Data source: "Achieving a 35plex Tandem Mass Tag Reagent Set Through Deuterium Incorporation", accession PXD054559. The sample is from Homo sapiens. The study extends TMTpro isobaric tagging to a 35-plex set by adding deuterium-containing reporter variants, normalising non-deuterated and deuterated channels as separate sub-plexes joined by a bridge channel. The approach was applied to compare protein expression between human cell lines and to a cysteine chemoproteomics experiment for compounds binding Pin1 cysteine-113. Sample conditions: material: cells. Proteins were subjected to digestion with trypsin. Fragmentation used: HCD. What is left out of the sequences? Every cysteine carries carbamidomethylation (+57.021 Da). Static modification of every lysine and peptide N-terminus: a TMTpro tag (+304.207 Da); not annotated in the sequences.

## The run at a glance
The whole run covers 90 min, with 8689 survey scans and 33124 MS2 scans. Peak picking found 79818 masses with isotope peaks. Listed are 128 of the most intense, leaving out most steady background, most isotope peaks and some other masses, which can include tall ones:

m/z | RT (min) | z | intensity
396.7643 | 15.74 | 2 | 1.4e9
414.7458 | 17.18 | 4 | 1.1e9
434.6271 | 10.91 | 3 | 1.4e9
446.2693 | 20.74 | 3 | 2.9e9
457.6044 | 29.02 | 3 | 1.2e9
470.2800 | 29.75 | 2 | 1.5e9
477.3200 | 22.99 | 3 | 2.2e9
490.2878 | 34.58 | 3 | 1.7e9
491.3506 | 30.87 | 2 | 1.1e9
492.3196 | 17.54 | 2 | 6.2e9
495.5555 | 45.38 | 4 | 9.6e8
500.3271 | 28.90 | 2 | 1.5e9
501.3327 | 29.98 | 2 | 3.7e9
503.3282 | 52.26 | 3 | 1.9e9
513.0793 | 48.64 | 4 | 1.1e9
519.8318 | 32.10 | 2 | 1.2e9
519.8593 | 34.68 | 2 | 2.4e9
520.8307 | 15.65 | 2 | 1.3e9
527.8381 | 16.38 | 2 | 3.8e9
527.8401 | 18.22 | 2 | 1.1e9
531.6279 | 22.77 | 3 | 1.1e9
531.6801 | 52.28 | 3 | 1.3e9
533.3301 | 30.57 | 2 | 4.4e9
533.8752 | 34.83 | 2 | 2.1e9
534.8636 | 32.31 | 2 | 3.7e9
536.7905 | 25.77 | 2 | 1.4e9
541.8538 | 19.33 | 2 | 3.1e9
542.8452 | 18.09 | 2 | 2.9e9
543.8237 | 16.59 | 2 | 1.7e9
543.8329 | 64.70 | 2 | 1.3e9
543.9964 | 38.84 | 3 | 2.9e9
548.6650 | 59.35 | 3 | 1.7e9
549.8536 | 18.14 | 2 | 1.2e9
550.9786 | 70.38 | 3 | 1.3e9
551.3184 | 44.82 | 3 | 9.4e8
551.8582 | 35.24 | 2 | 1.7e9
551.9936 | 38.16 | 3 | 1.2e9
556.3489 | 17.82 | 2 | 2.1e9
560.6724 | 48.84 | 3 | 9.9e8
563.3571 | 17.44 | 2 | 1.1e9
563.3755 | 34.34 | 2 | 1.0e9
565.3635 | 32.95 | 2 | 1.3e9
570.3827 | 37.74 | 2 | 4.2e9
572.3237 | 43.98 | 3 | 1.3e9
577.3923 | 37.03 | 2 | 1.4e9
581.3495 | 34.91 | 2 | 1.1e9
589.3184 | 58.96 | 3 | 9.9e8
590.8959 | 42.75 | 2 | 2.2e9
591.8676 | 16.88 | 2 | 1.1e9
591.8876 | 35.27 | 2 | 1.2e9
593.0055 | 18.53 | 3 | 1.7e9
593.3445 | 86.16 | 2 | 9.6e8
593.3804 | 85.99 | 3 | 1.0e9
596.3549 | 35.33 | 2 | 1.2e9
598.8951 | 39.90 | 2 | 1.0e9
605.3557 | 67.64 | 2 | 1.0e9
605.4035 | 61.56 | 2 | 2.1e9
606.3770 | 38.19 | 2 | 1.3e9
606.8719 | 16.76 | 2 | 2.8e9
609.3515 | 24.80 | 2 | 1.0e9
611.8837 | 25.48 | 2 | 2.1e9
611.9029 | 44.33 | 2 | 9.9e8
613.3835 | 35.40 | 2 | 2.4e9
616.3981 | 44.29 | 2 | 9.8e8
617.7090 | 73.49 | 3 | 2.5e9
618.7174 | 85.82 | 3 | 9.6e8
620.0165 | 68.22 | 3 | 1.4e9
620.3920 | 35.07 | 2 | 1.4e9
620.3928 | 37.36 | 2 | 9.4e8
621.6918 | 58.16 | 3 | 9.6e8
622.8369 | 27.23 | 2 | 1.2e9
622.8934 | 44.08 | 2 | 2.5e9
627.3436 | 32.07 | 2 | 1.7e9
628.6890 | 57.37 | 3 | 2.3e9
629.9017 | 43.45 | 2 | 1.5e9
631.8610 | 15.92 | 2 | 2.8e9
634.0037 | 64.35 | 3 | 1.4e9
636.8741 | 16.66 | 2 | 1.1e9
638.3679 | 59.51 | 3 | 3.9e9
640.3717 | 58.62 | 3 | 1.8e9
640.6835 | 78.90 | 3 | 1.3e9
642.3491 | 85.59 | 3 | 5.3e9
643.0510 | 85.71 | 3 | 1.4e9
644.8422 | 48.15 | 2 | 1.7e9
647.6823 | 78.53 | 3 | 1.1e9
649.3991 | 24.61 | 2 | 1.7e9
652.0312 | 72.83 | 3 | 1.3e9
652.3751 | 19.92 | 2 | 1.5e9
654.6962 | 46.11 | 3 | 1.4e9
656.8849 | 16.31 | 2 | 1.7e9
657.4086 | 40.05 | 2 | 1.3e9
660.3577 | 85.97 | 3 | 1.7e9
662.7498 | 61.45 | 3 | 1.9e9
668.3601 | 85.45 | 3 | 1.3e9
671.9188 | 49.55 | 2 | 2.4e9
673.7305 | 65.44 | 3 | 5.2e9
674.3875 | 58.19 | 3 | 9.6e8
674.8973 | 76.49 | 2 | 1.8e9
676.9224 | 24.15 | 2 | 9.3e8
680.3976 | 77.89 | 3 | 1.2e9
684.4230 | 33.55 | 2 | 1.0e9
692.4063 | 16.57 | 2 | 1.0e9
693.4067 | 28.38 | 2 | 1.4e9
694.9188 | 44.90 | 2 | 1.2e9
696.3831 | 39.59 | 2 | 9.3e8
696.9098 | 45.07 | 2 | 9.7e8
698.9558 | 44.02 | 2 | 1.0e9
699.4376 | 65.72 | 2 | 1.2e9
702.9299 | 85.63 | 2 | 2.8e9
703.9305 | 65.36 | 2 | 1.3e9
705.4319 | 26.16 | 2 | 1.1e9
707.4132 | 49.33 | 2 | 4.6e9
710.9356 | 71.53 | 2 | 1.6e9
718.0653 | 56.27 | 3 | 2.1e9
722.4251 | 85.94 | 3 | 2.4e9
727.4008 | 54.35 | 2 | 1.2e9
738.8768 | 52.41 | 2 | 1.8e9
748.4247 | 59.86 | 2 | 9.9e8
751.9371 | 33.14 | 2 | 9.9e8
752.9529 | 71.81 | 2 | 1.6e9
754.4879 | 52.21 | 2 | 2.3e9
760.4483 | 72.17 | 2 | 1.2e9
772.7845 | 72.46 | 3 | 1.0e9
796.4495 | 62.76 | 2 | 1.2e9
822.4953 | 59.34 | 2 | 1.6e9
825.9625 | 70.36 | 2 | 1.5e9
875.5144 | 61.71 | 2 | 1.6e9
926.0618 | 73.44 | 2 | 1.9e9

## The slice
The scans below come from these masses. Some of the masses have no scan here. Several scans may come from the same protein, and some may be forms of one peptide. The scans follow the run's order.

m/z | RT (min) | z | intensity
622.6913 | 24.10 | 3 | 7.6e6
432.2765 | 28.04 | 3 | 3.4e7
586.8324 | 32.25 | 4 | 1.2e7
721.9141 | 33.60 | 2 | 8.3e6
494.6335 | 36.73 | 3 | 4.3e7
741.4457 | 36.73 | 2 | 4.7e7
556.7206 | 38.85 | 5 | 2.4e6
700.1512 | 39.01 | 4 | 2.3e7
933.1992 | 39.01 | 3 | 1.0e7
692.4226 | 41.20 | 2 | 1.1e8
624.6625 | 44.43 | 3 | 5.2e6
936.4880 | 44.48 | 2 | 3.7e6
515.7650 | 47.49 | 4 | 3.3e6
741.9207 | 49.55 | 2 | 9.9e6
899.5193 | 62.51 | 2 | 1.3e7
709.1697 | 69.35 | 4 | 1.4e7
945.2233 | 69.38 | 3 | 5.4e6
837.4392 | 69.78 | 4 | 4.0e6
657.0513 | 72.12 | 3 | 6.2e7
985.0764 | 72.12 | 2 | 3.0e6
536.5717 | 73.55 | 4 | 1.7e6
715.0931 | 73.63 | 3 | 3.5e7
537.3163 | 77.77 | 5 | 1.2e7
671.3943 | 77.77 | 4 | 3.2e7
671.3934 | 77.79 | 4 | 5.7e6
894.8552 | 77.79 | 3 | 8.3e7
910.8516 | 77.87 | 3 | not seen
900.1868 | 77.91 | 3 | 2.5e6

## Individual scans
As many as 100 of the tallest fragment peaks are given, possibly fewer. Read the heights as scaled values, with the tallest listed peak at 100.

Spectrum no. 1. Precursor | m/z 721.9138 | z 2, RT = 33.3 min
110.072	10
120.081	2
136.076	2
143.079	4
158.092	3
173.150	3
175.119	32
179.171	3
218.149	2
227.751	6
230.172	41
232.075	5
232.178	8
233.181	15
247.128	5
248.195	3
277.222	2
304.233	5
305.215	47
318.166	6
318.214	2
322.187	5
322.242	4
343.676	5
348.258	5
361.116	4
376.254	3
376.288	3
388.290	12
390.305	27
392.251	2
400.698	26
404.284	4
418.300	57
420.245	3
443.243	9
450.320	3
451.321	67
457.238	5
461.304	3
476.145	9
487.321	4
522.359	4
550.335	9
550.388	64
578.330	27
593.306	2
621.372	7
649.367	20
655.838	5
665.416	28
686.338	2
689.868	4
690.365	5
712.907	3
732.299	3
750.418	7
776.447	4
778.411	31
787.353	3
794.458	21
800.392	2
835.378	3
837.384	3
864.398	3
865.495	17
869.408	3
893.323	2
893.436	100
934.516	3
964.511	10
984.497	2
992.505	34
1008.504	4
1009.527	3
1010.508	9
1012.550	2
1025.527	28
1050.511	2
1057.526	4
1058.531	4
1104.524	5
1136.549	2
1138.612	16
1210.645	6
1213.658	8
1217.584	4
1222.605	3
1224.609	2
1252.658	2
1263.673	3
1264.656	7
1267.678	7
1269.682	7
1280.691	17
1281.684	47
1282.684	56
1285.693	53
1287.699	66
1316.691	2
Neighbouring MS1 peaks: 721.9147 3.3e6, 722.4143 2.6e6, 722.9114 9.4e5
Top hit: LCAEDVK 99%
From: DNA-directed RNA polymerase III subunit RPC5 (POLR3E, Q9NVU0)
Identified fragments:
451.321	y(1) +K
550.388	y(2) +V
665.416	y(3) +D
794.458	y(4) +E
865.495	y(5) +A
1025.527	y(6) +C
418.300	b(1) +L
578.330	b(2) +C
649.367	b(3) +A
778.411	b(4) +E
893.436	b(5) +D
992.505	b(6) +V
776.447	y(4)-H2O
1008.504	y(6)-NH3
390.305	a(1)
550.335	a(2)
621.372	a(3)
750.418	a(4)
964.511	a(6)
712.907	p-H2O(2+)
232.075	internal-CA
361.116	internal-CAE
476.145	internal-CAED
305.215	intact tag

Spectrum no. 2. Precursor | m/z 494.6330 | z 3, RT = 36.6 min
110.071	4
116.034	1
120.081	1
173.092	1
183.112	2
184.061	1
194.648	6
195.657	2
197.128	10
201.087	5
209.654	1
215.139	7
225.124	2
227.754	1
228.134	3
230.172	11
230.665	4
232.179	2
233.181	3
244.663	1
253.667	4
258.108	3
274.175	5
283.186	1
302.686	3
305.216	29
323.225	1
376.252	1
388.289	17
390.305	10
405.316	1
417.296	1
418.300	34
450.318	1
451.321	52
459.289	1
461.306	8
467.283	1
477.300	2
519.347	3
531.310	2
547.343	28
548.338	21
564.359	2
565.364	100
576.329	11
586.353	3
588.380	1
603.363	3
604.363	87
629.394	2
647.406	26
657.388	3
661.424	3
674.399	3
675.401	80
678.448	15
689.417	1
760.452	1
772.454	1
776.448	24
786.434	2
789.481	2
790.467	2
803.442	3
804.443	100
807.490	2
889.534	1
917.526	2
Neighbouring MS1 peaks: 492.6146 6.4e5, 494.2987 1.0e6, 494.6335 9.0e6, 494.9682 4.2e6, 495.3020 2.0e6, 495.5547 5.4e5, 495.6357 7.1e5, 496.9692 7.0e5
Top hit: LEGAEINK 99%
From: Kinesin-like protein KIF2A (KIF2A, O00139) (or a close relative)
Identified fragments:
451.321	y(1) +K
565.364	y(2) +N
283.186	y(2)(2+)
678.448	y(3) +I
807.490	y(4) +E
418.300	b(1) +L
547.343	b(2) +E
604.363	b(3) +G
675.401	b(4) +A
804.443	b(5) +E
917.526	b(6) +I
548.338	y(2)-NH3
661.424	y(3)-NH3
789.481	y(4)-H2O
790.467	y(4)-NH3
586.353	b(3)-H2O
657.388	b(4)-H2O
786.434	b(5)-H2O
390.305	a(1)
519.347	a(2)
647.406	a(4)
776.448	a(5)
889.534	a(6)
173.092	internal-AE-CO
201.087	internal-AE
228.134	internal-IN
258.108	internal-EGA
305.216	intact tag

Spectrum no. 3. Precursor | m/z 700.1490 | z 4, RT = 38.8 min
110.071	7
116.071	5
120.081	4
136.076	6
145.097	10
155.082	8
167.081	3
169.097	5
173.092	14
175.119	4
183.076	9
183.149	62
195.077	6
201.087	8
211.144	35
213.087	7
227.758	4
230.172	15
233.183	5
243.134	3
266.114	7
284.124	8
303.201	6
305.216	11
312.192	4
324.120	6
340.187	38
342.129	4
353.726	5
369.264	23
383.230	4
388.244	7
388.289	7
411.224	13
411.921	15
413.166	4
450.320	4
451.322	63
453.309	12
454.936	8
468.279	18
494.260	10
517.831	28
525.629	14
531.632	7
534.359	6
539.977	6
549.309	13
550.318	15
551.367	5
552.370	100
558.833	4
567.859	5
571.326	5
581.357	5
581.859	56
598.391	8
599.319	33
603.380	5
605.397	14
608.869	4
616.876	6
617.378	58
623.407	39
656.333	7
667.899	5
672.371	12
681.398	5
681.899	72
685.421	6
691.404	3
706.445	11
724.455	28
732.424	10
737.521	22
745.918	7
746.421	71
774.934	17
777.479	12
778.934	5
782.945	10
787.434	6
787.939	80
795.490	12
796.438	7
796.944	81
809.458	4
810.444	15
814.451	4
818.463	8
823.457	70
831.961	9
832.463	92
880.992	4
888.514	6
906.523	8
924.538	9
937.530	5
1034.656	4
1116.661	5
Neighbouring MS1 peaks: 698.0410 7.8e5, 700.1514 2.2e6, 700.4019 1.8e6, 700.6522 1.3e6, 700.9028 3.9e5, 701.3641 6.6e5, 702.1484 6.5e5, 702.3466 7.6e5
Top hit: KPAEQAEETAPIEATATK 99%
From: Mitochondrial intermembrane space import and assembly protein 40 (CHCHD4, Q8N4Q1)
Identified fragments:
451.322	y(1) +K
552.370	y(2) +T
623.407	y(3) +A
724.455	y(4) +T
795.490	y(5) +A
924.538	y(6) +E
737.521	b(1) +K
369.264	b(1)(2+)
453.309	b(3)(2+) +PA
1034.656	b(4) +E
517.831	b(4)(2+)
581.859	b(5)(2+) +Q
617.378	b(6)(2+) +A
681.899	b(7)(2+) +E
746.421	b(8)(2+) +E
796.944	b(9)(2+) +T
832.463	b(10)(2+) +A
880.992	b(11)(2+) +P
937.530	b(12)(2+) +I
534.359	y(2)-H2O
605.397	y(3)-H2O
303.201	y(3)-H2O(2+)
706.445	y(4)-H2O
353.726	y(4)-H2O(2+)
777.479	y(5)-H2O
906.523	y(6)-H2O
1116.661	y(8)-H2O
558.833	y(8)-H2O(2+)
608.869	b(6)-NH3(2+)
787.939	b(9)-H2O(2+)
823.457	b(10)-H2O(2+)
145.097	internal-TA-CO
155.082	internal-TA-H2O
169.097	internal-PA
173.092	internal-TA
183.076	internal-AE-H2O
183.149	internal-PI-CO
201.087	internal-AE
211.144	internal-PI
243.134	internal-IE
340.187	internal-PIE
383.230	internal-TAPI
411.224	internal-APIE
305.216	intact tag

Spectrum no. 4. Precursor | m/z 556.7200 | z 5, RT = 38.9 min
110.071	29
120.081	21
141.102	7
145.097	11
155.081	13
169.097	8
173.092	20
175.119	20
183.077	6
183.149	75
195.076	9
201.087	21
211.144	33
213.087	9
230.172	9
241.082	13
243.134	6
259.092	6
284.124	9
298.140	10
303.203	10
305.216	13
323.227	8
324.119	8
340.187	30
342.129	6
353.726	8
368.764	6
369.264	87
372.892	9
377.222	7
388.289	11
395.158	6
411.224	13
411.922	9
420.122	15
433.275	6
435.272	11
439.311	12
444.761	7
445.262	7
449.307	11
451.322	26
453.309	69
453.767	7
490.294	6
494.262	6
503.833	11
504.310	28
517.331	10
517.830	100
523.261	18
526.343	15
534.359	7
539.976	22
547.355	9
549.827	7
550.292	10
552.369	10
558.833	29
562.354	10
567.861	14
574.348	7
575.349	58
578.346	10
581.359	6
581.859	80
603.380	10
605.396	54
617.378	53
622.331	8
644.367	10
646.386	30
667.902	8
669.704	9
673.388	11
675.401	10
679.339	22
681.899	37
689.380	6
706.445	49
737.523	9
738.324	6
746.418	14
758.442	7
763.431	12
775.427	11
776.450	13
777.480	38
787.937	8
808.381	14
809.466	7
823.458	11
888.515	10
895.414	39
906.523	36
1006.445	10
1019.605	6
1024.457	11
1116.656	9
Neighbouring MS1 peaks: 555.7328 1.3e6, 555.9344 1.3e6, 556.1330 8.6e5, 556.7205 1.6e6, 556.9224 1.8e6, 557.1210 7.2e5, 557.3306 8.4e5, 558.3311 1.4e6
Compared with scan 3, the neutral mass is about 18.00 Da lighter. The peaks in common include that scan's b(1)(2+), b(3)(2+), b(4)(2+), b(5)(2+), b(6)(2+), b(7)(2+), b(8)(2+) and y(1). Shifted by that mass: that scan's y(2) to 534.359, y(3) to 605.396, y(4) to 706.445, y(5) to 777.480, y(6) to 906.523.
Top hit: KPAEQAEETAPIEATAT[Dehydrated]K 85% or other 15%
From: Mitochondrial intermembrane space import and assembly protein 40 (CHCHD4, Q8N4Q1)
Identified fragments:
451.322	y(1) +K
534.359	y(2) +T[Dehydrated]
605.396	y(3) +A
303.203	y(3)(2+)
706.445	y(4) +T
353.726	y(4)(2+)
777.480	y(5) +A
906.523	y(6) +E
453.767	y(6)(2+)
1019.605	y(7) +I
1116.656	y(8) +P
558.833	y(8)(2+)
737.523	b(1) +K
369.264	b(1)(2+)
453.309	b(3)(2+) +PA
517.830	b(4)(2+) +E
581.859	b(5)(2+) +Q
617.378	b(6)(2+) +A
681.899	b(7)(2+) +E
746.418	b(8)(2+) +E
517.331	y(2)-NH3
888.515	y(6)-H2O
444.761	y(6)-H2O(2+)
549.827	y(8)-H2O(2+)
673.388	b(7)-NH3(2+)
787.937	b(9)-H2O(2+)
823.458	b(10)-H2O(2+)
141.102	internal-PA-CO
145.097	internal-TA-CO
155.081	internal-AT[Dehydrated]
169.097	internal-PA
173.092	internal-TA
183.077	internal-AE-H2O
183.149	internal-PI-CO
201.087	internal-AE
211.144	internal-PI
241.082	internal-EE-H2O
243.134	internal-IE
259.092	internal-EE
298.140	internal-PAE
340.187	internal-PIE
411.224	internal-APIE
305.216	intact tag
445.262	y(6)-H2O(2+) M+1

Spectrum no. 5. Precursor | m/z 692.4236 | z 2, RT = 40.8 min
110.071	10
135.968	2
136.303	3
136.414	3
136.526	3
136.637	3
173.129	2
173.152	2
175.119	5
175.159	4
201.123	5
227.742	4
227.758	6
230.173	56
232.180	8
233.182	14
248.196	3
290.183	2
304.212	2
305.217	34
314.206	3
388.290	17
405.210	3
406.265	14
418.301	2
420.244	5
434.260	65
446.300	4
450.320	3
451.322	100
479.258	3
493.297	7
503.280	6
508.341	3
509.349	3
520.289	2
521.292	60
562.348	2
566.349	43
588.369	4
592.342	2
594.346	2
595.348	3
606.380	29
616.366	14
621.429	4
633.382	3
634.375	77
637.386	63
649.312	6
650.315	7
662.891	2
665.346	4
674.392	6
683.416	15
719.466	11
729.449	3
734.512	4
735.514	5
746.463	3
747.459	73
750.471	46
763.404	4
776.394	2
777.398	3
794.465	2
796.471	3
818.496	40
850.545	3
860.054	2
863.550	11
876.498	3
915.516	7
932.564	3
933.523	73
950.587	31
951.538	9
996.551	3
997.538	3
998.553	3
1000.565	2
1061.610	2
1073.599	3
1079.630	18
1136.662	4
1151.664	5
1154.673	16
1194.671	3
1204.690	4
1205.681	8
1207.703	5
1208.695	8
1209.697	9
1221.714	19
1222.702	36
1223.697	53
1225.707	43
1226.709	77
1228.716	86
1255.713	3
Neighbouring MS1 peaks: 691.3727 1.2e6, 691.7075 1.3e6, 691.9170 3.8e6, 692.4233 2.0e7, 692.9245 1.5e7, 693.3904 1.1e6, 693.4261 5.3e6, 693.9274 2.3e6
Top hit: ESILADK 50% or ESLIADK 50%
The sequence fits with Ile and with Leu.
From: 26S proteasome non-ATPase regulatory subunit 10 (PSMD10, O75832) (or a close relative)
Identified fragments, taking the likeliest candidate:
451.322	y(1) +K
566.349	y(2) +D
637.386	y(3) +A
750.471	y(4) +L
863.550	y(5) +I
950.587	y(6) +S
434.260	b(1) +E
521.292	b(2) +S
634.375	b(3) +I
747.459	b(4) +L
818.496	b(5) +A
933.523	b(6) +D
503.280	b(2)-H2O
616.366	b(3)-H2O
729.449	b(4)-H2O
915.516	b(6)-H2O
406.265	a(1)
493.297	a(2)
606.380	a(3)
719.466	a(4)
683.416	p-H2O(2+)
173.129	internal-SI-CO
201.123	internal-SI
314.206	internal-SIL
305.217	intact tag

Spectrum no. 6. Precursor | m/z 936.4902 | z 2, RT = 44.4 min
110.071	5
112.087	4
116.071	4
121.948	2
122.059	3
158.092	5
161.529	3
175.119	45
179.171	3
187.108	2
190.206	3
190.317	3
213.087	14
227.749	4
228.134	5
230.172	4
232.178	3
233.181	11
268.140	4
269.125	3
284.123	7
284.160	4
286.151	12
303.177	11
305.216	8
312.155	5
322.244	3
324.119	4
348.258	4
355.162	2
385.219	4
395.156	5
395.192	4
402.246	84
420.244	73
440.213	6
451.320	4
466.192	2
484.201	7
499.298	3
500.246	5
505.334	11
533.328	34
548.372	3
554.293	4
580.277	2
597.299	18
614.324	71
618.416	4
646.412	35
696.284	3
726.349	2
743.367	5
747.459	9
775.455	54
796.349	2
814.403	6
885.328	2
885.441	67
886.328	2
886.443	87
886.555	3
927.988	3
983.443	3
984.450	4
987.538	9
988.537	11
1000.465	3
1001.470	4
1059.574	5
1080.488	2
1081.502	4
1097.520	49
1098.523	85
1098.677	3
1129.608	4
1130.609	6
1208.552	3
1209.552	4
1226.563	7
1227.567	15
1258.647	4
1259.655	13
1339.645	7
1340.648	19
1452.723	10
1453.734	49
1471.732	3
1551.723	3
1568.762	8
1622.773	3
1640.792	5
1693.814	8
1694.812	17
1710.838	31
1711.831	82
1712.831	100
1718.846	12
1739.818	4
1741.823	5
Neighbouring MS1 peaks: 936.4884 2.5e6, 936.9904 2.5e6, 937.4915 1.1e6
Top hit: DILEPDAAEPDVQR 99%
From: Gasdermin-D (GSDMD, P57764)
Identified fragments:
175.119	y(1) +R
303.177	y(2) +Q
402.246	y(3) +V
614.324	y(5) +PD
743.367	y(6) +E
814.403	y(7) +A
885.441	y(8) +A
1000.465	y(9) +D
1097.520	y(10) +P
1226.563	y(11) +E
1339.645	y(12) +L
1452.723	y(13) +I
420.244	b(1) +D
533.328	b(2) +I
646.412	b(3) +L
775.455	b(4) +E
987.538	b(6) +PD
1129.608	b(8) +AA
1258.647	b(9) +E
158.092	y(1)-NH3
286.151	y(2)-NH3
385.219	y(3)-NH3
500.246	y(4)-NH3
597.299	y(5)-NH3
983.443	y(9)-NH3
1080.488	y(10)-NH3
1208.552	y(11)-H2O
505.334	a(2)
618.416	a(3)
747.459	a(4)
213.087	internal-PD
228.134	internal-VQ
284.123	internal-PDA
312.155	internal-PDV
355.162	internal-PDAA
440.213	internal-PDVQ
484.201	internal-PDAAE
112.087	imm R-NH3
305.216	intact tag
984.450	y(9)-NH3 M+1
988.537	b(6) M+1
1209.552	y(11)-H2O M+1

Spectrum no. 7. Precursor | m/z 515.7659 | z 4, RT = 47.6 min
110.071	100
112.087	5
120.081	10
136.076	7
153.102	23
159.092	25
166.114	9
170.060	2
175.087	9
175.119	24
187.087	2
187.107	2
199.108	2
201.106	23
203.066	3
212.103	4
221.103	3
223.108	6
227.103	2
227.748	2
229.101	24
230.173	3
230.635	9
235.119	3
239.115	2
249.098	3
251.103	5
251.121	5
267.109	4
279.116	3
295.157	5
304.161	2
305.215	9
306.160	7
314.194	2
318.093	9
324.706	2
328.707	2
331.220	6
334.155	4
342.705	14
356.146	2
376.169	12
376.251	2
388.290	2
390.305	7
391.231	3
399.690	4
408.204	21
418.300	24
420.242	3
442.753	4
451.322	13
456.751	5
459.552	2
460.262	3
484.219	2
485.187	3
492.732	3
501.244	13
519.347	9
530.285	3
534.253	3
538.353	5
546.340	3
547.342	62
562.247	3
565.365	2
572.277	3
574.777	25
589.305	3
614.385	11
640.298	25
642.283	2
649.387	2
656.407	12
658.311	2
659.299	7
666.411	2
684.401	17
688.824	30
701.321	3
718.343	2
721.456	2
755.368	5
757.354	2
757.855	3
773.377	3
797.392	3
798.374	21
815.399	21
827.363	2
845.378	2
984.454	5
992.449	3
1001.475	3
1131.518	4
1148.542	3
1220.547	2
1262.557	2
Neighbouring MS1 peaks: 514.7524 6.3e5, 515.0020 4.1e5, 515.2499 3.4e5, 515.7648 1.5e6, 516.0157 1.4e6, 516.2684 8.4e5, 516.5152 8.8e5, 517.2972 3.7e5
Top hit: LEHPMFWPEEERR 99%
From: N-lysine methyltransferase SETD6 (SETD6, Q8TBK2)
Identified fragments:
175.119	y(1) +R
331.220	y(2) +R
166.114	y(2)(2+)
460.262	y(3) +E
230.635	y(3)(2+)
589.305	y(4) +E
295.157	y(4)(2+)
718.343	y(5) +E
815.399	y(6) +P
408.204	y(6)(2+)
1001.475	y(7) +W
501.244	y(7)(2+)
1148.542	y(8) +F
574.777	y(8)(2+)
640.298	y(9)(2+) +M
688.824	y(10)(2+) +P
459.552	y(10)(3+)
757.354	y(11)(2+) +H
418.300	b(1) +L
547.342	b(2) +E
684.401	b(3) +H
342.705	b(3)(2+)
391.231	b(4)(2+) +P
456.751	b(5)(2+) +M
530.285	b(6)(2+) +F
314.194	y(2)-NH3
572.277	y(4)-NH3
701.321	y(5)-NH3
797.392	y(6)-H2O
798.374	y(6)-NH3
399.690	y(6)-NH3(2+)
984.454	y(7)-NH3
492.732	y(7)-NH3(2+)
1131.518	y(8)-NH3
1262.557	y(9)-NH3
390.305	a(1)
519.347	a(2)
656.407	a(3)
199.108	internal-PE-CO
201.106	internal-PM-CO
227.103	internal-PE
229.101	internal-PM
235.119	internal-HP
239.115	internal-EH-CO
249.098	internal-EH-H2O
251.121	internal-MF-CO
267.109	internal-EH
279.116	internal-MF
306.160	internal-FW-CO
334.155	internal-FW
356.146	internal-PEE
376.169	internal-PMF
485.187	internal-PEEE
562.247	internal-PMFW
659.299	internal-PMFWP
110.071	imm H
112.087	imm R-NH3
120.081	imm F
159.092	imm W
305.215	intact tag
757.855	y(11)(2+) M+1

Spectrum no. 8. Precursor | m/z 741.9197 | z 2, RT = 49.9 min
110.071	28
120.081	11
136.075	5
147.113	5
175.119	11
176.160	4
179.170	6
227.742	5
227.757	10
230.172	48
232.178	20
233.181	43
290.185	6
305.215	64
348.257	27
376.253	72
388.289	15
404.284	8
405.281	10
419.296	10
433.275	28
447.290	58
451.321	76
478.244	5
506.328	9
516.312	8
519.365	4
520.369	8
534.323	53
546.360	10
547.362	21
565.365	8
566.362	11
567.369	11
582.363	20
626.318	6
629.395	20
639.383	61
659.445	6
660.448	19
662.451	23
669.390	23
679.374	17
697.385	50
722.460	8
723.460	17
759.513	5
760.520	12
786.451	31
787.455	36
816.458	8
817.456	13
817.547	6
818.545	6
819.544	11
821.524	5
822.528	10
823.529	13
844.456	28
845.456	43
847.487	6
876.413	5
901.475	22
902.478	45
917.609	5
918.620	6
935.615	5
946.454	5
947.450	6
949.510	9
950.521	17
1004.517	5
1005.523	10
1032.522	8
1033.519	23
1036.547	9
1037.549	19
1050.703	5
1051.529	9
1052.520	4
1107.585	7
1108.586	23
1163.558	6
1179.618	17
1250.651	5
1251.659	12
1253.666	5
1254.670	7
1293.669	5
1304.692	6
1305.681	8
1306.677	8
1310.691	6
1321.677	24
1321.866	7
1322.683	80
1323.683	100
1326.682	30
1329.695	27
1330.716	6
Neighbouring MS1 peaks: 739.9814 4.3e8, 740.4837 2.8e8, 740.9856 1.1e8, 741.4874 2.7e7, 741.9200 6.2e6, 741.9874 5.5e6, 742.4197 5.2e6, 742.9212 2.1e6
Top hit: AASYFGMK 99%
From: Sphingosine-1-phosphate lyase 1 (SGPL1, O95470)
Identified fragments:
451.321	y(1) +K
582.363	y(2) +M
639.383	y(3) +G
786.451	y(4) +F
949.510	y(5) +Y
1036.547	y(6) +S
1107.585	y(7) +A
376.253	b(1) +A
447.290	b(2) +A
534.323	b(3) +S
697.385	b(4) +Y
844.456	b(5) +F
901.475	b(6) +G
1032.522	b(7) +M
516.312	b(3)-H2O
679.374	b(4)-H2O
348.257	a(1)
419.296	a(2)
506.328	a(3)
669.390	a(4)
816.458	a(5)
1004.517	a(7)
120.081	imm F
136.075	imm Y
305.215	intact tag

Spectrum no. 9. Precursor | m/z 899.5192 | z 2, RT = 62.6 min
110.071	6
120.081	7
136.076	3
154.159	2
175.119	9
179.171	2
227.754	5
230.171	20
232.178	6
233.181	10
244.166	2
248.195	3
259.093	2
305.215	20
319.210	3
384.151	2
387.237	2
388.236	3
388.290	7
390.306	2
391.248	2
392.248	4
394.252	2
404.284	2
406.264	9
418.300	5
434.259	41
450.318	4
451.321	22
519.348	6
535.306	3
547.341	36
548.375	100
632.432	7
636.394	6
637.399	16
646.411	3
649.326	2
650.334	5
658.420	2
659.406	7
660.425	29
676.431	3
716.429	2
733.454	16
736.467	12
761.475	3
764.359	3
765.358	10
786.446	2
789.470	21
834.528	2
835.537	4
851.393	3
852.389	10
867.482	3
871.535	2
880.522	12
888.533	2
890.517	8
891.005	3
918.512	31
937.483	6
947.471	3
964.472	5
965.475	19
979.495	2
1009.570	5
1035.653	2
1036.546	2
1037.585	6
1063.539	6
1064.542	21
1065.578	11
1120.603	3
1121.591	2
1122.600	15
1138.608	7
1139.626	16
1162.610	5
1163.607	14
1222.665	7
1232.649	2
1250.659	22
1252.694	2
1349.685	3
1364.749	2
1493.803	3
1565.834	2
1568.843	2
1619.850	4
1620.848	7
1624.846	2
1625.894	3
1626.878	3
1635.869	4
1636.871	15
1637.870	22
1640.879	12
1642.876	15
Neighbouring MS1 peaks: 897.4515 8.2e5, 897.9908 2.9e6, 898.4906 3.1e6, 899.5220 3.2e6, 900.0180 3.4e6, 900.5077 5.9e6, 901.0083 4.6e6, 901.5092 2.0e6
Top hit: ELIEEFGQPK 99%
From: Erythroid differentiation-related factor 1 (EDRF1, Q3B7T1)
Identified fragments:
451.321	y(1) +K
548.375	y(2) +P
676.431	y(3) +Q
733.454	y(4) +G
880.522	y(5) +F
1009.570	y(6) +E
1138.608	y(7) +E
434.259	b(1) +E
547.341	b(2) +L
660.425	b(3) +I
789.470	b(4) +E
918.512	b(5) +E
1065.578	b(6) +F
1122.600	b(7) +G
1250.659	b(8) +Q
658.420	y(3)-H2O
659.406	y(3)-NH3
716.429	y(4)-NH3
1120.603	y(7)-H2O
1121.591	y(7)-NH3
1232.649	b(8)-H2O
406.264	a(1)
519.348	a(2)
632.432	a(3)
761.475	a(4)
1037.585	a(6)
1222.665	a(8)
890.517	p-H2O(2+)
891.005	p-NH3(2+)
259.093	internal-EE
120.081	imm F
305.215	intact tag

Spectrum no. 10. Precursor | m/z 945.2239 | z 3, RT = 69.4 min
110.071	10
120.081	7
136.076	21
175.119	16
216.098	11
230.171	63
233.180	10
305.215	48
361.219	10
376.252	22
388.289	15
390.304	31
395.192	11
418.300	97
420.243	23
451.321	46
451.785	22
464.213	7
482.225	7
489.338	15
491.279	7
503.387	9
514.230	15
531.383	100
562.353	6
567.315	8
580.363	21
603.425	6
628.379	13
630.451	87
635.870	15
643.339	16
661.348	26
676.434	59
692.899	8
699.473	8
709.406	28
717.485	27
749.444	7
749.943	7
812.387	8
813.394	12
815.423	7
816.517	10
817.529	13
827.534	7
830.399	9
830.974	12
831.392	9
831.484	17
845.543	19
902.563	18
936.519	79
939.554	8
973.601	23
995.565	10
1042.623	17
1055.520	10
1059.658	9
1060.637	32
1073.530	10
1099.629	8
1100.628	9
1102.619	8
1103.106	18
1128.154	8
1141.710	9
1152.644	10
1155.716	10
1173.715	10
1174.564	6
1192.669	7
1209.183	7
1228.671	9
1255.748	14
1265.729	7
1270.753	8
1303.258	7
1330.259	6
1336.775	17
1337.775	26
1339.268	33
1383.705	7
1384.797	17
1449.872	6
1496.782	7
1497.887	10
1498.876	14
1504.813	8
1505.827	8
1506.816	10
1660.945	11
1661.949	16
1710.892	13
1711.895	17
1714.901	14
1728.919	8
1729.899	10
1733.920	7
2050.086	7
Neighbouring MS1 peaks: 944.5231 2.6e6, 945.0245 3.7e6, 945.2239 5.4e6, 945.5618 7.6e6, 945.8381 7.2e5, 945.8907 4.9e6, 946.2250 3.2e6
Top hit: LLVSQGASIYIENKEEK 99%
From: 26S proteasome non-ATPase regulatory subunit 10 (PSMD10, O75832)
Identified fragments:
451.321	y(1) +K
580.363	y(2) +E
709.406	y(3) +E
1141.710	y(4) +K
1255.748	y(5) +N
628.379	y(5)(2+)
1384.797	y(6) +E
692.899	y(6)(2+)
1497.887	y(7) +I
749.444	y(7)(2+)
1660.945	y(8) +Y
830.974	y(8)(2+)
1102.619	y(14)(2+)
418.300	b(1) +L
531.383	b(2) +L
630.451	b(3) +V
717.485	b(4) +S
845.543	b(5) +Q
902.563	b(6) +G
973.601	b(7) +A
1060.637	b(8) +S
1173.715	b(9) +I
1336.775	b(10) +Y
1449.872	b(11) +I
562.353	y(2)-H2O
699.473	b(4)-H2O
827.534	b(5)-H2O
1042.623	b(8)-H2O
1155.716	b(9)-H2O
390.304	a(1)
503.387	a(2)
939.554	p-NH3(3+)
216.098	internal-SQ
136.076	imm Y
305.215	intact tag
749.943	y(7)(2+) M+1
1337.775	b(10) M+1
1661.949	y(8) M+1

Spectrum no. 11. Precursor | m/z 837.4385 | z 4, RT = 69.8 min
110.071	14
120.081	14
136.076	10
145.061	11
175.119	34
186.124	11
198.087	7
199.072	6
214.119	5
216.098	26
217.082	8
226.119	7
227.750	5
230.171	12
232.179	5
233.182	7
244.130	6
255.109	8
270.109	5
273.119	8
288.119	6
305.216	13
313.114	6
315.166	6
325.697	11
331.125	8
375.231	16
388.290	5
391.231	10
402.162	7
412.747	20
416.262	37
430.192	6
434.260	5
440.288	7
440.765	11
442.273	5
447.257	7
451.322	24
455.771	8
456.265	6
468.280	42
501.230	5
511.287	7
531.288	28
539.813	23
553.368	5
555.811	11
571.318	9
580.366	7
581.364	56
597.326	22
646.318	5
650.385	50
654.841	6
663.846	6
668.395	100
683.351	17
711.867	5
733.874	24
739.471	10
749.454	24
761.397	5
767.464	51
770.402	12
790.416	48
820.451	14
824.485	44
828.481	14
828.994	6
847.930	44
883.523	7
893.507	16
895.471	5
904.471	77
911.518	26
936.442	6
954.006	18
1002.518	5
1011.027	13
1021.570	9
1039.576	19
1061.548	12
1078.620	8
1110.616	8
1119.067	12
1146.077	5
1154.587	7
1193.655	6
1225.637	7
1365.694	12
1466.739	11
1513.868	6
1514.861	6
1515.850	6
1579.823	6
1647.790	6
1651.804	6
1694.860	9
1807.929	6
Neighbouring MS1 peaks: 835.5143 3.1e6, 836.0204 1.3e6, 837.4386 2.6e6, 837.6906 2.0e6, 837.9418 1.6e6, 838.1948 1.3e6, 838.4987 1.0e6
Top hit: YISVGSQADTNVIDLTGDDKDDLQR 99%
From: Ubiquitin carboxyl-terminal hydrolase 25 (USP25, Q9UHP3)
Identified fragments:
175.119	y(1) +R
416.262	y(3) +LQ
531.288	y(4) +D
646.318	y(5) +D
1078.620	y(6) +K
539.813	y(6)(2+)
1193.655	y(7) +D
597.326	y(7)(2+)
654.841	y(8)(2+) +D
1365.694	y(9) +G
683.351	y(9)(2+)
1466.739	y(10) +T
733.874	y(10)(2+)
1579.823	y(11) +L
790.416	y(11)(2+)
1694.860	y(12) +D
847.930	y(12)(2+)
1807.929	y(13) +I
904.471	y(13)(2+)
954.006	y(14)(2+) +V
1011.027	y(15)(2+) +N
1061.548	y(16)(2+) +T
1119.067	y(17)(2+) +D
1154.587	y(18)(2+) +A
468.280	b(1) +Y
581.364	b(2) +I
668.395	b(3) +S
767.464	b(4) +V
824.485	b(5) +G
911.518	b(6) +S
1039.576	b(7) +Q
1110.616	b(8) +A
1225.637	b(9) +D
895.471	y(13)-H2O(2+)
1002.518	y(15)-NH3(2+)
1146.077	y(18)-NH3(2+)
650.385	b(3)-H2O
749.454	b(4)-H2O
893.507	b(6)-H2O
1021.570	b(7)-H2O
553.368	a(2)
739.471	a(4)
883.523	a(6)
145.061	internal-GS
186.124	internal-NV-CO
198.087	internal-SQ-H2O
199.072	internal-DT-H2O
214.119	internal-NV
216.098	internal-SQ
217.082	internal-DT
226.119	internal-SVG-H2O
244.130	internal-SVG
255.109	internal-GSQ-H2O
270.109	internal-ADT-H2O
273.119	internal-GSQ
288.119	internal-ADT
313.114	internal-DTN-H2O
315.166	internal-TNV
331.125	internal-DTN
402.162	internal-SQAD
430.192	internal-DTNV
136.076	imm Y
305.216	intact tag

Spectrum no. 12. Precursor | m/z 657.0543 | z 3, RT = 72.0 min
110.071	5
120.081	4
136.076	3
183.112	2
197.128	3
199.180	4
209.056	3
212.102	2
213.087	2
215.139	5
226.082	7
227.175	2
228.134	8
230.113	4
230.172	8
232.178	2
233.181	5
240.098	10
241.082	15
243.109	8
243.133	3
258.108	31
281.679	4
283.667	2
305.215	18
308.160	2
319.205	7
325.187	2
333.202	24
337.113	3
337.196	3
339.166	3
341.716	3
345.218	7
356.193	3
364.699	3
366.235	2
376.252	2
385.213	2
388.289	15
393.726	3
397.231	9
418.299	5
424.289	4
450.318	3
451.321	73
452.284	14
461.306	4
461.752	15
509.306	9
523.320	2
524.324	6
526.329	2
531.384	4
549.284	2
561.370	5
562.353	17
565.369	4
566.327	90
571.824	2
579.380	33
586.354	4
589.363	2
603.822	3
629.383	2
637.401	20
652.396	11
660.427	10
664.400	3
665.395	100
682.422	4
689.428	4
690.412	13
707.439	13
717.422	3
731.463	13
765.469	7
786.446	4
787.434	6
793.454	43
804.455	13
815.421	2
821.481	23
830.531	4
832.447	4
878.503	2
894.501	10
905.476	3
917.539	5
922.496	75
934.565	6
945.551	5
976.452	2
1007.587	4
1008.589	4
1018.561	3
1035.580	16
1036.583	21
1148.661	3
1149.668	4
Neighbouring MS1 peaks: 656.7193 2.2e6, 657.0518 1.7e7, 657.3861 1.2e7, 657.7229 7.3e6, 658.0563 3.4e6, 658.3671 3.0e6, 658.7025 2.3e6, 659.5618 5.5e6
Top hit: FGGVQELLNQQK 99%
From: ADP-ribose glycohydrolase OARD1 (OARD1, Q9Y530)
Identified fragments:
451.321	y(1) +K
579.380	y(2) +Q
707.439	y(3) +Q
821.481	y(4) +N
934.565	y(5) +L
524.324	y(6)(2+) +L
452.284	b(1) +F
509.306	b(2) +G
566.327	b(3) +G
665.395	b(4) +V
793.454	b(5) +Q
922.496	b(6) +E
1035.580	b(7) +L
1148.661	b(8) +L
561.370	y(2)-H2O
562.353	y(2)-NH3
281.679	y(2)-NH3(2+)
689.428	y(3)-H2O
690.412	y(3)-NH3
804.455	y(4)-NH3
917.539	y(5)-NH3
905.476	b(6)-NH3
1018.561	b(7)-NH3
424.289	a(1)
637.401	a(4)
894.501	a(6)
1007.587	a(7)
199.180	internal-LL-CO
215.139	internal-EL-CO
227.175	internal-LL
228.134	internal-VQ
230.113	internal-QE-CO
240.098	internal-QE-H2O
243.109	internal-NQ
243.133	internal-EL
258.108	internal-QE
356.193	internal-LNQ
120.081	imm F
305.215	intact tag
1008.589	a(7) M+1
1149.668	b(8) M+1

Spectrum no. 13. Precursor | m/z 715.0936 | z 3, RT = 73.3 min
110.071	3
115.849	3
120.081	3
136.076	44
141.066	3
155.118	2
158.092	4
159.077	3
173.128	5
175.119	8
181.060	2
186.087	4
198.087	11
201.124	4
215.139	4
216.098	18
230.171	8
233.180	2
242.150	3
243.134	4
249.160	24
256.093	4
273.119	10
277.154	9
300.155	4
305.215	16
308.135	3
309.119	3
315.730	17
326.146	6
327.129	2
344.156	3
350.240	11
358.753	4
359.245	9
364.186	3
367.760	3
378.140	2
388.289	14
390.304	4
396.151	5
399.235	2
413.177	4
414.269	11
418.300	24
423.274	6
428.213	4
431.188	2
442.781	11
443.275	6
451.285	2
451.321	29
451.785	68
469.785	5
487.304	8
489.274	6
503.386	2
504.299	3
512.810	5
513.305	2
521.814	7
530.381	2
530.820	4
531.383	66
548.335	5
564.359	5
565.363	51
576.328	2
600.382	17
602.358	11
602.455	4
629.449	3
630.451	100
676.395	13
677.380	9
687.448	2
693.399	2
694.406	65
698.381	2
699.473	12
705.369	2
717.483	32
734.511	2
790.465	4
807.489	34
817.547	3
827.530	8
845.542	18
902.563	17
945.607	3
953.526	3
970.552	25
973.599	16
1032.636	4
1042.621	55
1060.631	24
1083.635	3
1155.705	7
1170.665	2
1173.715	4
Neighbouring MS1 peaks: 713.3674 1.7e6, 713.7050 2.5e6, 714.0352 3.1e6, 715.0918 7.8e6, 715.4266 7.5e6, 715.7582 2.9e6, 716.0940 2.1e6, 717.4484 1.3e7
Against scan 10, this peptide measures about 690.39 Da lighter. Recurring here: that scan's b(3), b(4), b(5), b(6), b(7), b(8), b(9) and y(1). Shifted by that mass: that scan's y(5) to 565.363 (y(2) here), y(6) to 694.406 (y(3) here), y(7) to 807.489 (y(4) here), y(8) to 970.552 (y(5) here).
Top hit: LLVSQGASIYIENK 99%
From: 26S proteasome non-ATPase regulatory subunit 10 (PSMD10, O75832)
Identified fragments:
451.321	y(1) +K
565.363	y(2) +N
694.406	y(3) +E
807.489	y(4) +I
970.552	y(5) +Y
1083.635	y(6) +I
1170.665	y(7) +S
418.300	b(1) +L
531.383	b(2) +L
630.451	b(3) +V
717.483	b(4) +S
845.542	b(5) +Q
902.563	b(6) +G
973.599	b(7) +A
1060.631	b(8) +S
1173.715	b(9) +I
548.335	y(2)-NH3
676.395	y(3)-H2O
677.380	y(3)-NH3
790.465	y(4)-NH3
953.526	y(5)-NH3
699.473	b(4)-H2O
827.530	b(5)-H2O
1042.621	b(8)-H2O
1155.705	b(9)-H2O
390.304	a(1)
503.386	a(2)
602.455	a(3)
817.547	a(5)
945.607	a(7)
1032.636	a(8)
141.066	internal-AS-H2O
158.092	internal-QG-CO
159.077	internal-AS
173.128	internal-SI-CO
186.087	internal-QG
198.087	internal-SQ-H2O
201.124	internal-SI
215.139	internal-IE-CO
216.098	internal-SQ
243.134	internal-IE
249.160	internal-IY-CO
273.119	internal-SQG
277.154	internal-IY
344.156	internal-SQGA
364.186	internal-SIY
136.076	imm Y
305.215	intact tag

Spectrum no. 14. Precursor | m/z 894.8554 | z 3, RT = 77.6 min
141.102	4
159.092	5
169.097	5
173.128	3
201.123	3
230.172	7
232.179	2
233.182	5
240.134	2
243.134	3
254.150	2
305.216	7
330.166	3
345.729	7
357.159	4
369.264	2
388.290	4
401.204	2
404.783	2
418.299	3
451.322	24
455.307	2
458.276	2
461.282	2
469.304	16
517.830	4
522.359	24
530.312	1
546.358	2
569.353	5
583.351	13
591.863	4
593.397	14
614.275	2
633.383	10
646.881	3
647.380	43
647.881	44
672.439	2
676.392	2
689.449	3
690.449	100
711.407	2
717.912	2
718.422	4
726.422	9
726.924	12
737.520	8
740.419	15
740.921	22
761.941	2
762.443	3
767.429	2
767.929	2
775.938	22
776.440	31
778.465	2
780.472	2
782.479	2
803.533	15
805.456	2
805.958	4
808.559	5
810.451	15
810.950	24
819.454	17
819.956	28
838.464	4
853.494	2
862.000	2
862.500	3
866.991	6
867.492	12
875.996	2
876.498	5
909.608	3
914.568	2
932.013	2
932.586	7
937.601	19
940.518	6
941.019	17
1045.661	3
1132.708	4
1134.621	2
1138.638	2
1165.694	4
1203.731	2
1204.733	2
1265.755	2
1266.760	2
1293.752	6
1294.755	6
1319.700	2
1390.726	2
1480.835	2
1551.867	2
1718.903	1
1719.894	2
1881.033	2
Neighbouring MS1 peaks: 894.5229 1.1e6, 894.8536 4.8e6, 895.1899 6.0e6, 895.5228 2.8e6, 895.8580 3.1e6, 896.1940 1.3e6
Top hit: KAEPMQWASLELPAAK 99%
From: Cysteine and histidine-rich domain-containing protein 1 (CHORDC1, Q9UHD1)
Identified fragments:
451.322	y(1) +K
522.359	y(2) +A
593.397	y(3) +A
690.449	y(4) +P
345.729	y(4)(2+)
803.533	y(5) +L
932.586	y(6) +E
1045.661	y(7) +L
1203.731	y(9) +AS
737.520	b(1) +K
369.264	b(1)(2+)
808.559	b(2) +A
404.783	b(2)(2+)
937.601	b(3) +E
469.304	b(3)(2+)
517.830	b(4)(2+) +P
1165.694	b(5) +M
583.351	b(5)(2+)
1293.752	b(6) +Q
647.380	b(6)(2+)
740.419	b(7)(2+) +W
775.938	b(8)(2+) +A
819.454	b(9)(2+) +S
875.996	b(10)(2+) +L
940.518	b(11)(2+) +E
672.439	y(4)-H2O
914.568	y(6)-H2O
458.276	y(6)-NH3(2+)
767.429	b(8)-NH3(2+)
810.451	b(9)-H2O(2+)
810.950	b(9)-NH3(2+)
866.991	b(10)-H2O(2+)
867.492	b(10)-NH3(2+)
932.013	b(11)-NH3(2+)
909.608	a(3)
1265.755	a(6)
141.102	internal-PA-CO
169.097	internal-PA
173.128	internal-SL-CO
201.123	internal-SL
240.134	internal-PAA
243.134	internal-LE
330.166	internal-SLE
357.159	internal-PMQ
401.204	internal-ASLE
614.275	internal-PMQWA
159.092	imm W
305.216	intact tag
647.881	b(6)(2+) M+1
740.921	b(7)(2+) M+1
767.929	b(8)-NH3(2+) M+1
776.440	b(8)(2+) M+1
819.956	b(9)(2+) M+1
1204.733	y(9) M+1
1266.760	a(6) M+1
1294.755	b(6) M+1

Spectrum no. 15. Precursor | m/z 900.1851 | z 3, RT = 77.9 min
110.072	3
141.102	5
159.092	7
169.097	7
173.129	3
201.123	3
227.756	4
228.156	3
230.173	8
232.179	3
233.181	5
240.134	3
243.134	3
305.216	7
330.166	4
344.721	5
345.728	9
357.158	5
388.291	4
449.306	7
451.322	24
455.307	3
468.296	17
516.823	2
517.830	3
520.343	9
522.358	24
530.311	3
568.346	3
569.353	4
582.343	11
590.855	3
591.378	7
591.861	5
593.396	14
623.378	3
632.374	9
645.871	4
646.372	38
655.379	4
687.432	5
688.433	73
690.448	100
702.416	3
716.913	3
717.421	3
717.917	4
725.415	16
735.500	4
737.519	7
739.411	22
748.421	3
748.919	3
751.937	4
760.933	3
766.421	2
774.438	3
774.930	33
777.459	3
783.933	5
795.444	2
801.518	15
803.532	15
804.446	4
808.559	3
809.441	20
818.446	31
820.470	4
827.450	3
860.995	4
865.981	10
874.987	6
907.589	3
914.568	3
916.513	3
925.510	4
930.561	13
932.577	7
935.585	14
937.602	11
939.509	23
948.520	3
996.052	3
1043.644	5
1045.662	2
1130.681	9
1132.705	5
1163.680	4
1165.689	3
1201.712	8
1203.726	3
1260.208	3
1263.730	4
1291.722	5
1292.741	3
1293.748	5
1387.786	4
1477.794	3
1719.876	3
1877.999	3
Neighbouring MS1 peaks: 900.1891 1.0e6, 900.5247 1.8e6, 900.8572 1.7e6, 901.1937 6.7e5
Compared with scan 14, the neutral mass is about 15.99 Da heavier. The peaks in common include scan 14's y(2), y(3), y(4), y(4)(2+), y(5), y(6), y(7) and y(9). Moved by the same mass, divided by the ion's charge: that scan's b(6)(2+) to 655.379, b(7)(2+) to 748.421, b(8)(2+) to 783.933, b(9)(2+) to 827.450, b(11)(2+) to 948.520.
Top hit: KAEPM[Oxidation]QWASLELPAAK 99%
From: Cysteine and histidine-rich domain-containing protein 1 (CHORDC1, Q9UHD1)
Identified fragments:
451.322	y(1) +K
522.358	y(2) +A
593.396	y(3) +A
690.448	y(4) +P
345.728	y(4)(2+)
803.532	y(5) +L
932.577	y(6) +E
1045.662	y(7) +L
1132.705	y(8) +S
1203.726	y(9) +A
737.519	b(1) +K
808.559	b(2) +A
937.602	b(3) +E
517.830	b(4)(2+) +P
655.379	b(6)(2+) +M[Oxidation]Q
748.421	b(7)(2+) +W
783.933	b(8)(2+) +A
827.450	b(9)(2+) +S
948.520	b(11)(2+) +LE
914.568	y(6)-H2O
1163.680	b(5)-H2O
582.343	b(5)-H2O(2+)
1291.722	b(6)-H2O
646.372	b(6)-H2O(2+)
739.411	b(7)-H2O(2+)
774.930	b(8)-H2O(2+)
818.446	b(9)-H2O(2+)
874.987	b(10)-H2O(2+)
1877.999	b(11)-H2O
939.509	b(11)-H2O(2+)
996.052	b(12)-H2O(2+)
141.102	internal-PA-CO
169.097	internal-PA
173.129	internal-SL-CO
201.123	internal-SL
240.134	internal-PAA
243.134	internal-LE
330.166	internal-SLE
159.092	imm W
305.216	intact tag
748.919	b(7)(2+) M+1

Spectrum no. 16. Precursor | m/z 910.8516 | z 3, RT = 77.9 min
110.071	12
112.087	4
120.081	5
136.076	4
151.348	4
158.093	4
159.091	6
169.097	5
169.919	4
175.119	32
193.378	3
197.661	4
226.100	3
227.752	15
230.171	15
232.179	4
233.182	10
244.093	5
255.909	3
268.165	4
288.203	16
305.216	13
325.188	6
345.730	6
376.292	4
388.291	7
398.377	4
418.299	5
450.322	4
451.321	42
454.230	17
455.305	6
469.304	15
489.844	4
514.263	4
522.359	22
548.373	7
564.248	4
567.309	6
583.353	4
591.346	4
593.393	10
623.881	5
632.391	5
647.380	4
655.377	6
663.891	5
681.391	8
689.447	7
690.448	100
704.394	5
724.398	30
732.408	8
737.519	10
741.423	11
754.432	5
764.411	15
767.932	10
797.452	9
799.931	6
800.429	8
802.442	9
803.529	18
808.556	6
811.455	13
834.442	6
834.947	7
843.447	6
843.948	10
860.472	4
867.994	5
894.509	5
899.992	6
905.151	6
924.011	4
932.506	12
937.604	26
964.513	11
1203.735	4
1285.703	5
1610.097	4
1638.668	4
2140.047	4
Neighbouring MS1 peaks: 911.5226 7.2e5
Compared with scan 15, the neutral mass is about 32.00 Da heavier. Recurring here: that scan's b(6)(2+), y(1), y(2), y(3), y(4), y(4)(2+), y(5) and y(9). Moved by the same mass, divided by the ion's charge: scan 15's b(7)(2+) to 764.411, b(8)(2+) to 799.931, b(9)(2+) to 843.447, b(11)(2+) to 964.513.
Top hit: KAEPM[Oxidation]QW[Dioxidation]ASLELPAAK 90%
From: Cysteine and histidine-rich domain-containing protein 1 (CHORDC1, Q9UHD1)
Identified fragments:
451.321	y(1) +K
522.359	y(2) +A
593.393	y(3) +A
690.448	y(4) +P
345.730	y(4)(2+)
803.529	y(5) +L
1203.735	y(9)
737.519	b(1) +K
808.556	b(2) +A
937.604	b(3) +E
469.304	b(3)(2+)
591.346	b(5)(2+) +PM[Oxidation]
655.377	b(6)(2+) +Q
764.411	b(7)(2+) +W[Dioxidation]
799.931	b(8)(2+) +A
843.447	b(9)(2+) +S
899.992	b(10)(2+) +L
964.513	b(11)(2+) +E
834.442	b(9)-H2O(2+)
169.097	internal-PA
159.091	imm W
305.216	intact tag
800.429	b(8)(2+) M+1
834.947	b(9)-H2O(2+) M+1
843.948	b(9)(2+) M+1

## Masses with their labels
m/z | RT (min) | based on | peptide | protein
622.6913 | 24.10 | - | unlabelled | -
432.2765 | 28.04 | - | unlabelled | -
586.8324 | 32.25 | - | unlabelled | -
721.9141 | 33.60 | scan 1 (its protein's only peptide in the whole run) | LCAEDVK | POLR3E (rests on one peptide)
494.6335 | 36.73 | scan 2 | LEGAEINK | KIF2A (or a close relative)
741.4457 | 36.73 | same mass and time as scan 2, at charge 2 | LEGAEINK | KIF2A (or a close relative)
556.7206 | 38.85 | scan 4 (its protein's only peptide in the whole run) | KPAEQAEETAPIEATAT[Dehydrated]K | CHCHD4 (rests on one peptide)
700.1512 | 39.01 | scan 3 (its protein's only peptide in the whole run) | KPAEQAEETAPIEATATK | CHCHD4 (rests on one peptide)
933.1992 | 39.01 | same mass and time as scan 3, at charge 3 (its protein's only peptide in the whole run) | KPAEQAEETAPIEATATK | CHCHD4 (rests on one peptide)
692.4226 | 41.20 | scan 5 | ESILADK (I or L uncertain) | PSMD10 (or a close relative)
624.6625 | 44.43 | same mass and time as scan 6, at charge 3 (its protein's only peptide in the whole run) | DILEPDAAEPDVQR | GSDMD (rests on one peptide)
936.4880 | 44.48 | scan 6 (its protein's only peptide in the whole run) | DILEPDAAEPDVQR | GSDMD (rests on one peptide)
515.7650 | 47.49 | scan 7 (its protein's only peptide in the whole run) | LEHPMFWPEEERR | SETD6 (rests on one peptide)
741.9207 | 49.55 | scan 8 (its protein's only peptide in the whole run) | AASYFGMK | SGPL1 (rests on one peptide)
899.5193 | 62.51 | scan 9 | ELIEEFGQPK | EDRF1
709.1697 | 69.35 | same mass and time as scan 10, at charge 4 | LLVSQGASIYIENKEEK | PSMD10
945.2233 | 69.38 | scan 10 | LLVSQGASIYIENKEEK | PSMD10
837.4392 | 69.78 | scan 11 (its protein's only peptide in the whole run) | YISVGSQADTNVIDLTGDDKDDLQR | USP25 (rests on one peptide)
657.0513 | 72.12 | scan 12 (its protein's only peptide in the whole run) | FGGVQELLNQQK | OARD1 (rests on one peptide)
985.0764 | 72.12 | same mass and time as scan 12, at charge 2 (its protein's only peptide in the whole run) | FGGVQELLNQQK | OARD1 (rests on one peptide)
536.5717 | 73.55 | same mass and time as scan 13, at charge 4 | LLVSQGASIYIENK | PSMD10
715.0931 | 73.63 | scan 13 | LLVSQGASIYIENK | PSMD10
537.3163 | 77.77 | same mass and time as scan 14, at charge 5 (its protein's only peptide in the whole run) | KAEPMQWASLELPAAK | CHORDC1 (rests on one peptide)
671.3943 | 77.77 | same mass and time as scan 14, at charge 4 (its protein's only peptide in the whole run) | KAEPMQWASLELPAAK | CHORDC1 (rests on one peptide)
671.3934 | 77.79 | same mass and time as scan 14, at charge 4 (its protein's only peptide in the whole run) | KAEPMQWASLELPAAK | CHORDC1 (rests on one peptide)
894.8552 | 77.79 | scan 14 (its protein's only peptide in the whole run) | KAEPMQWASLELPAAK | CHORDC1 (rests on one peptide)
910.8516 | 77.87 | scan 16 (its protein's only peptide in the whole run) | KAEPM[Oxidation]QW[Dioxidation]ASLELPAAK | CHORDC1 (rests on one peptide)
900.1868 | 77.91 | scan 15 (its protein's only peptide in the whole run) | KAEPM[Oxidation]QWASLELPAAK | CHORDC1 (rests on one peptide)

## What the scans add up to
- Scans 5, 10 and 13: 3 peptides of 26S proteasome non-ATPase regulatory subunit 10 (PSMD10, O75832). These scans cover residues 24-30 and 190-206 of its 226 residues. 1 of the peptides could also come from a close relative.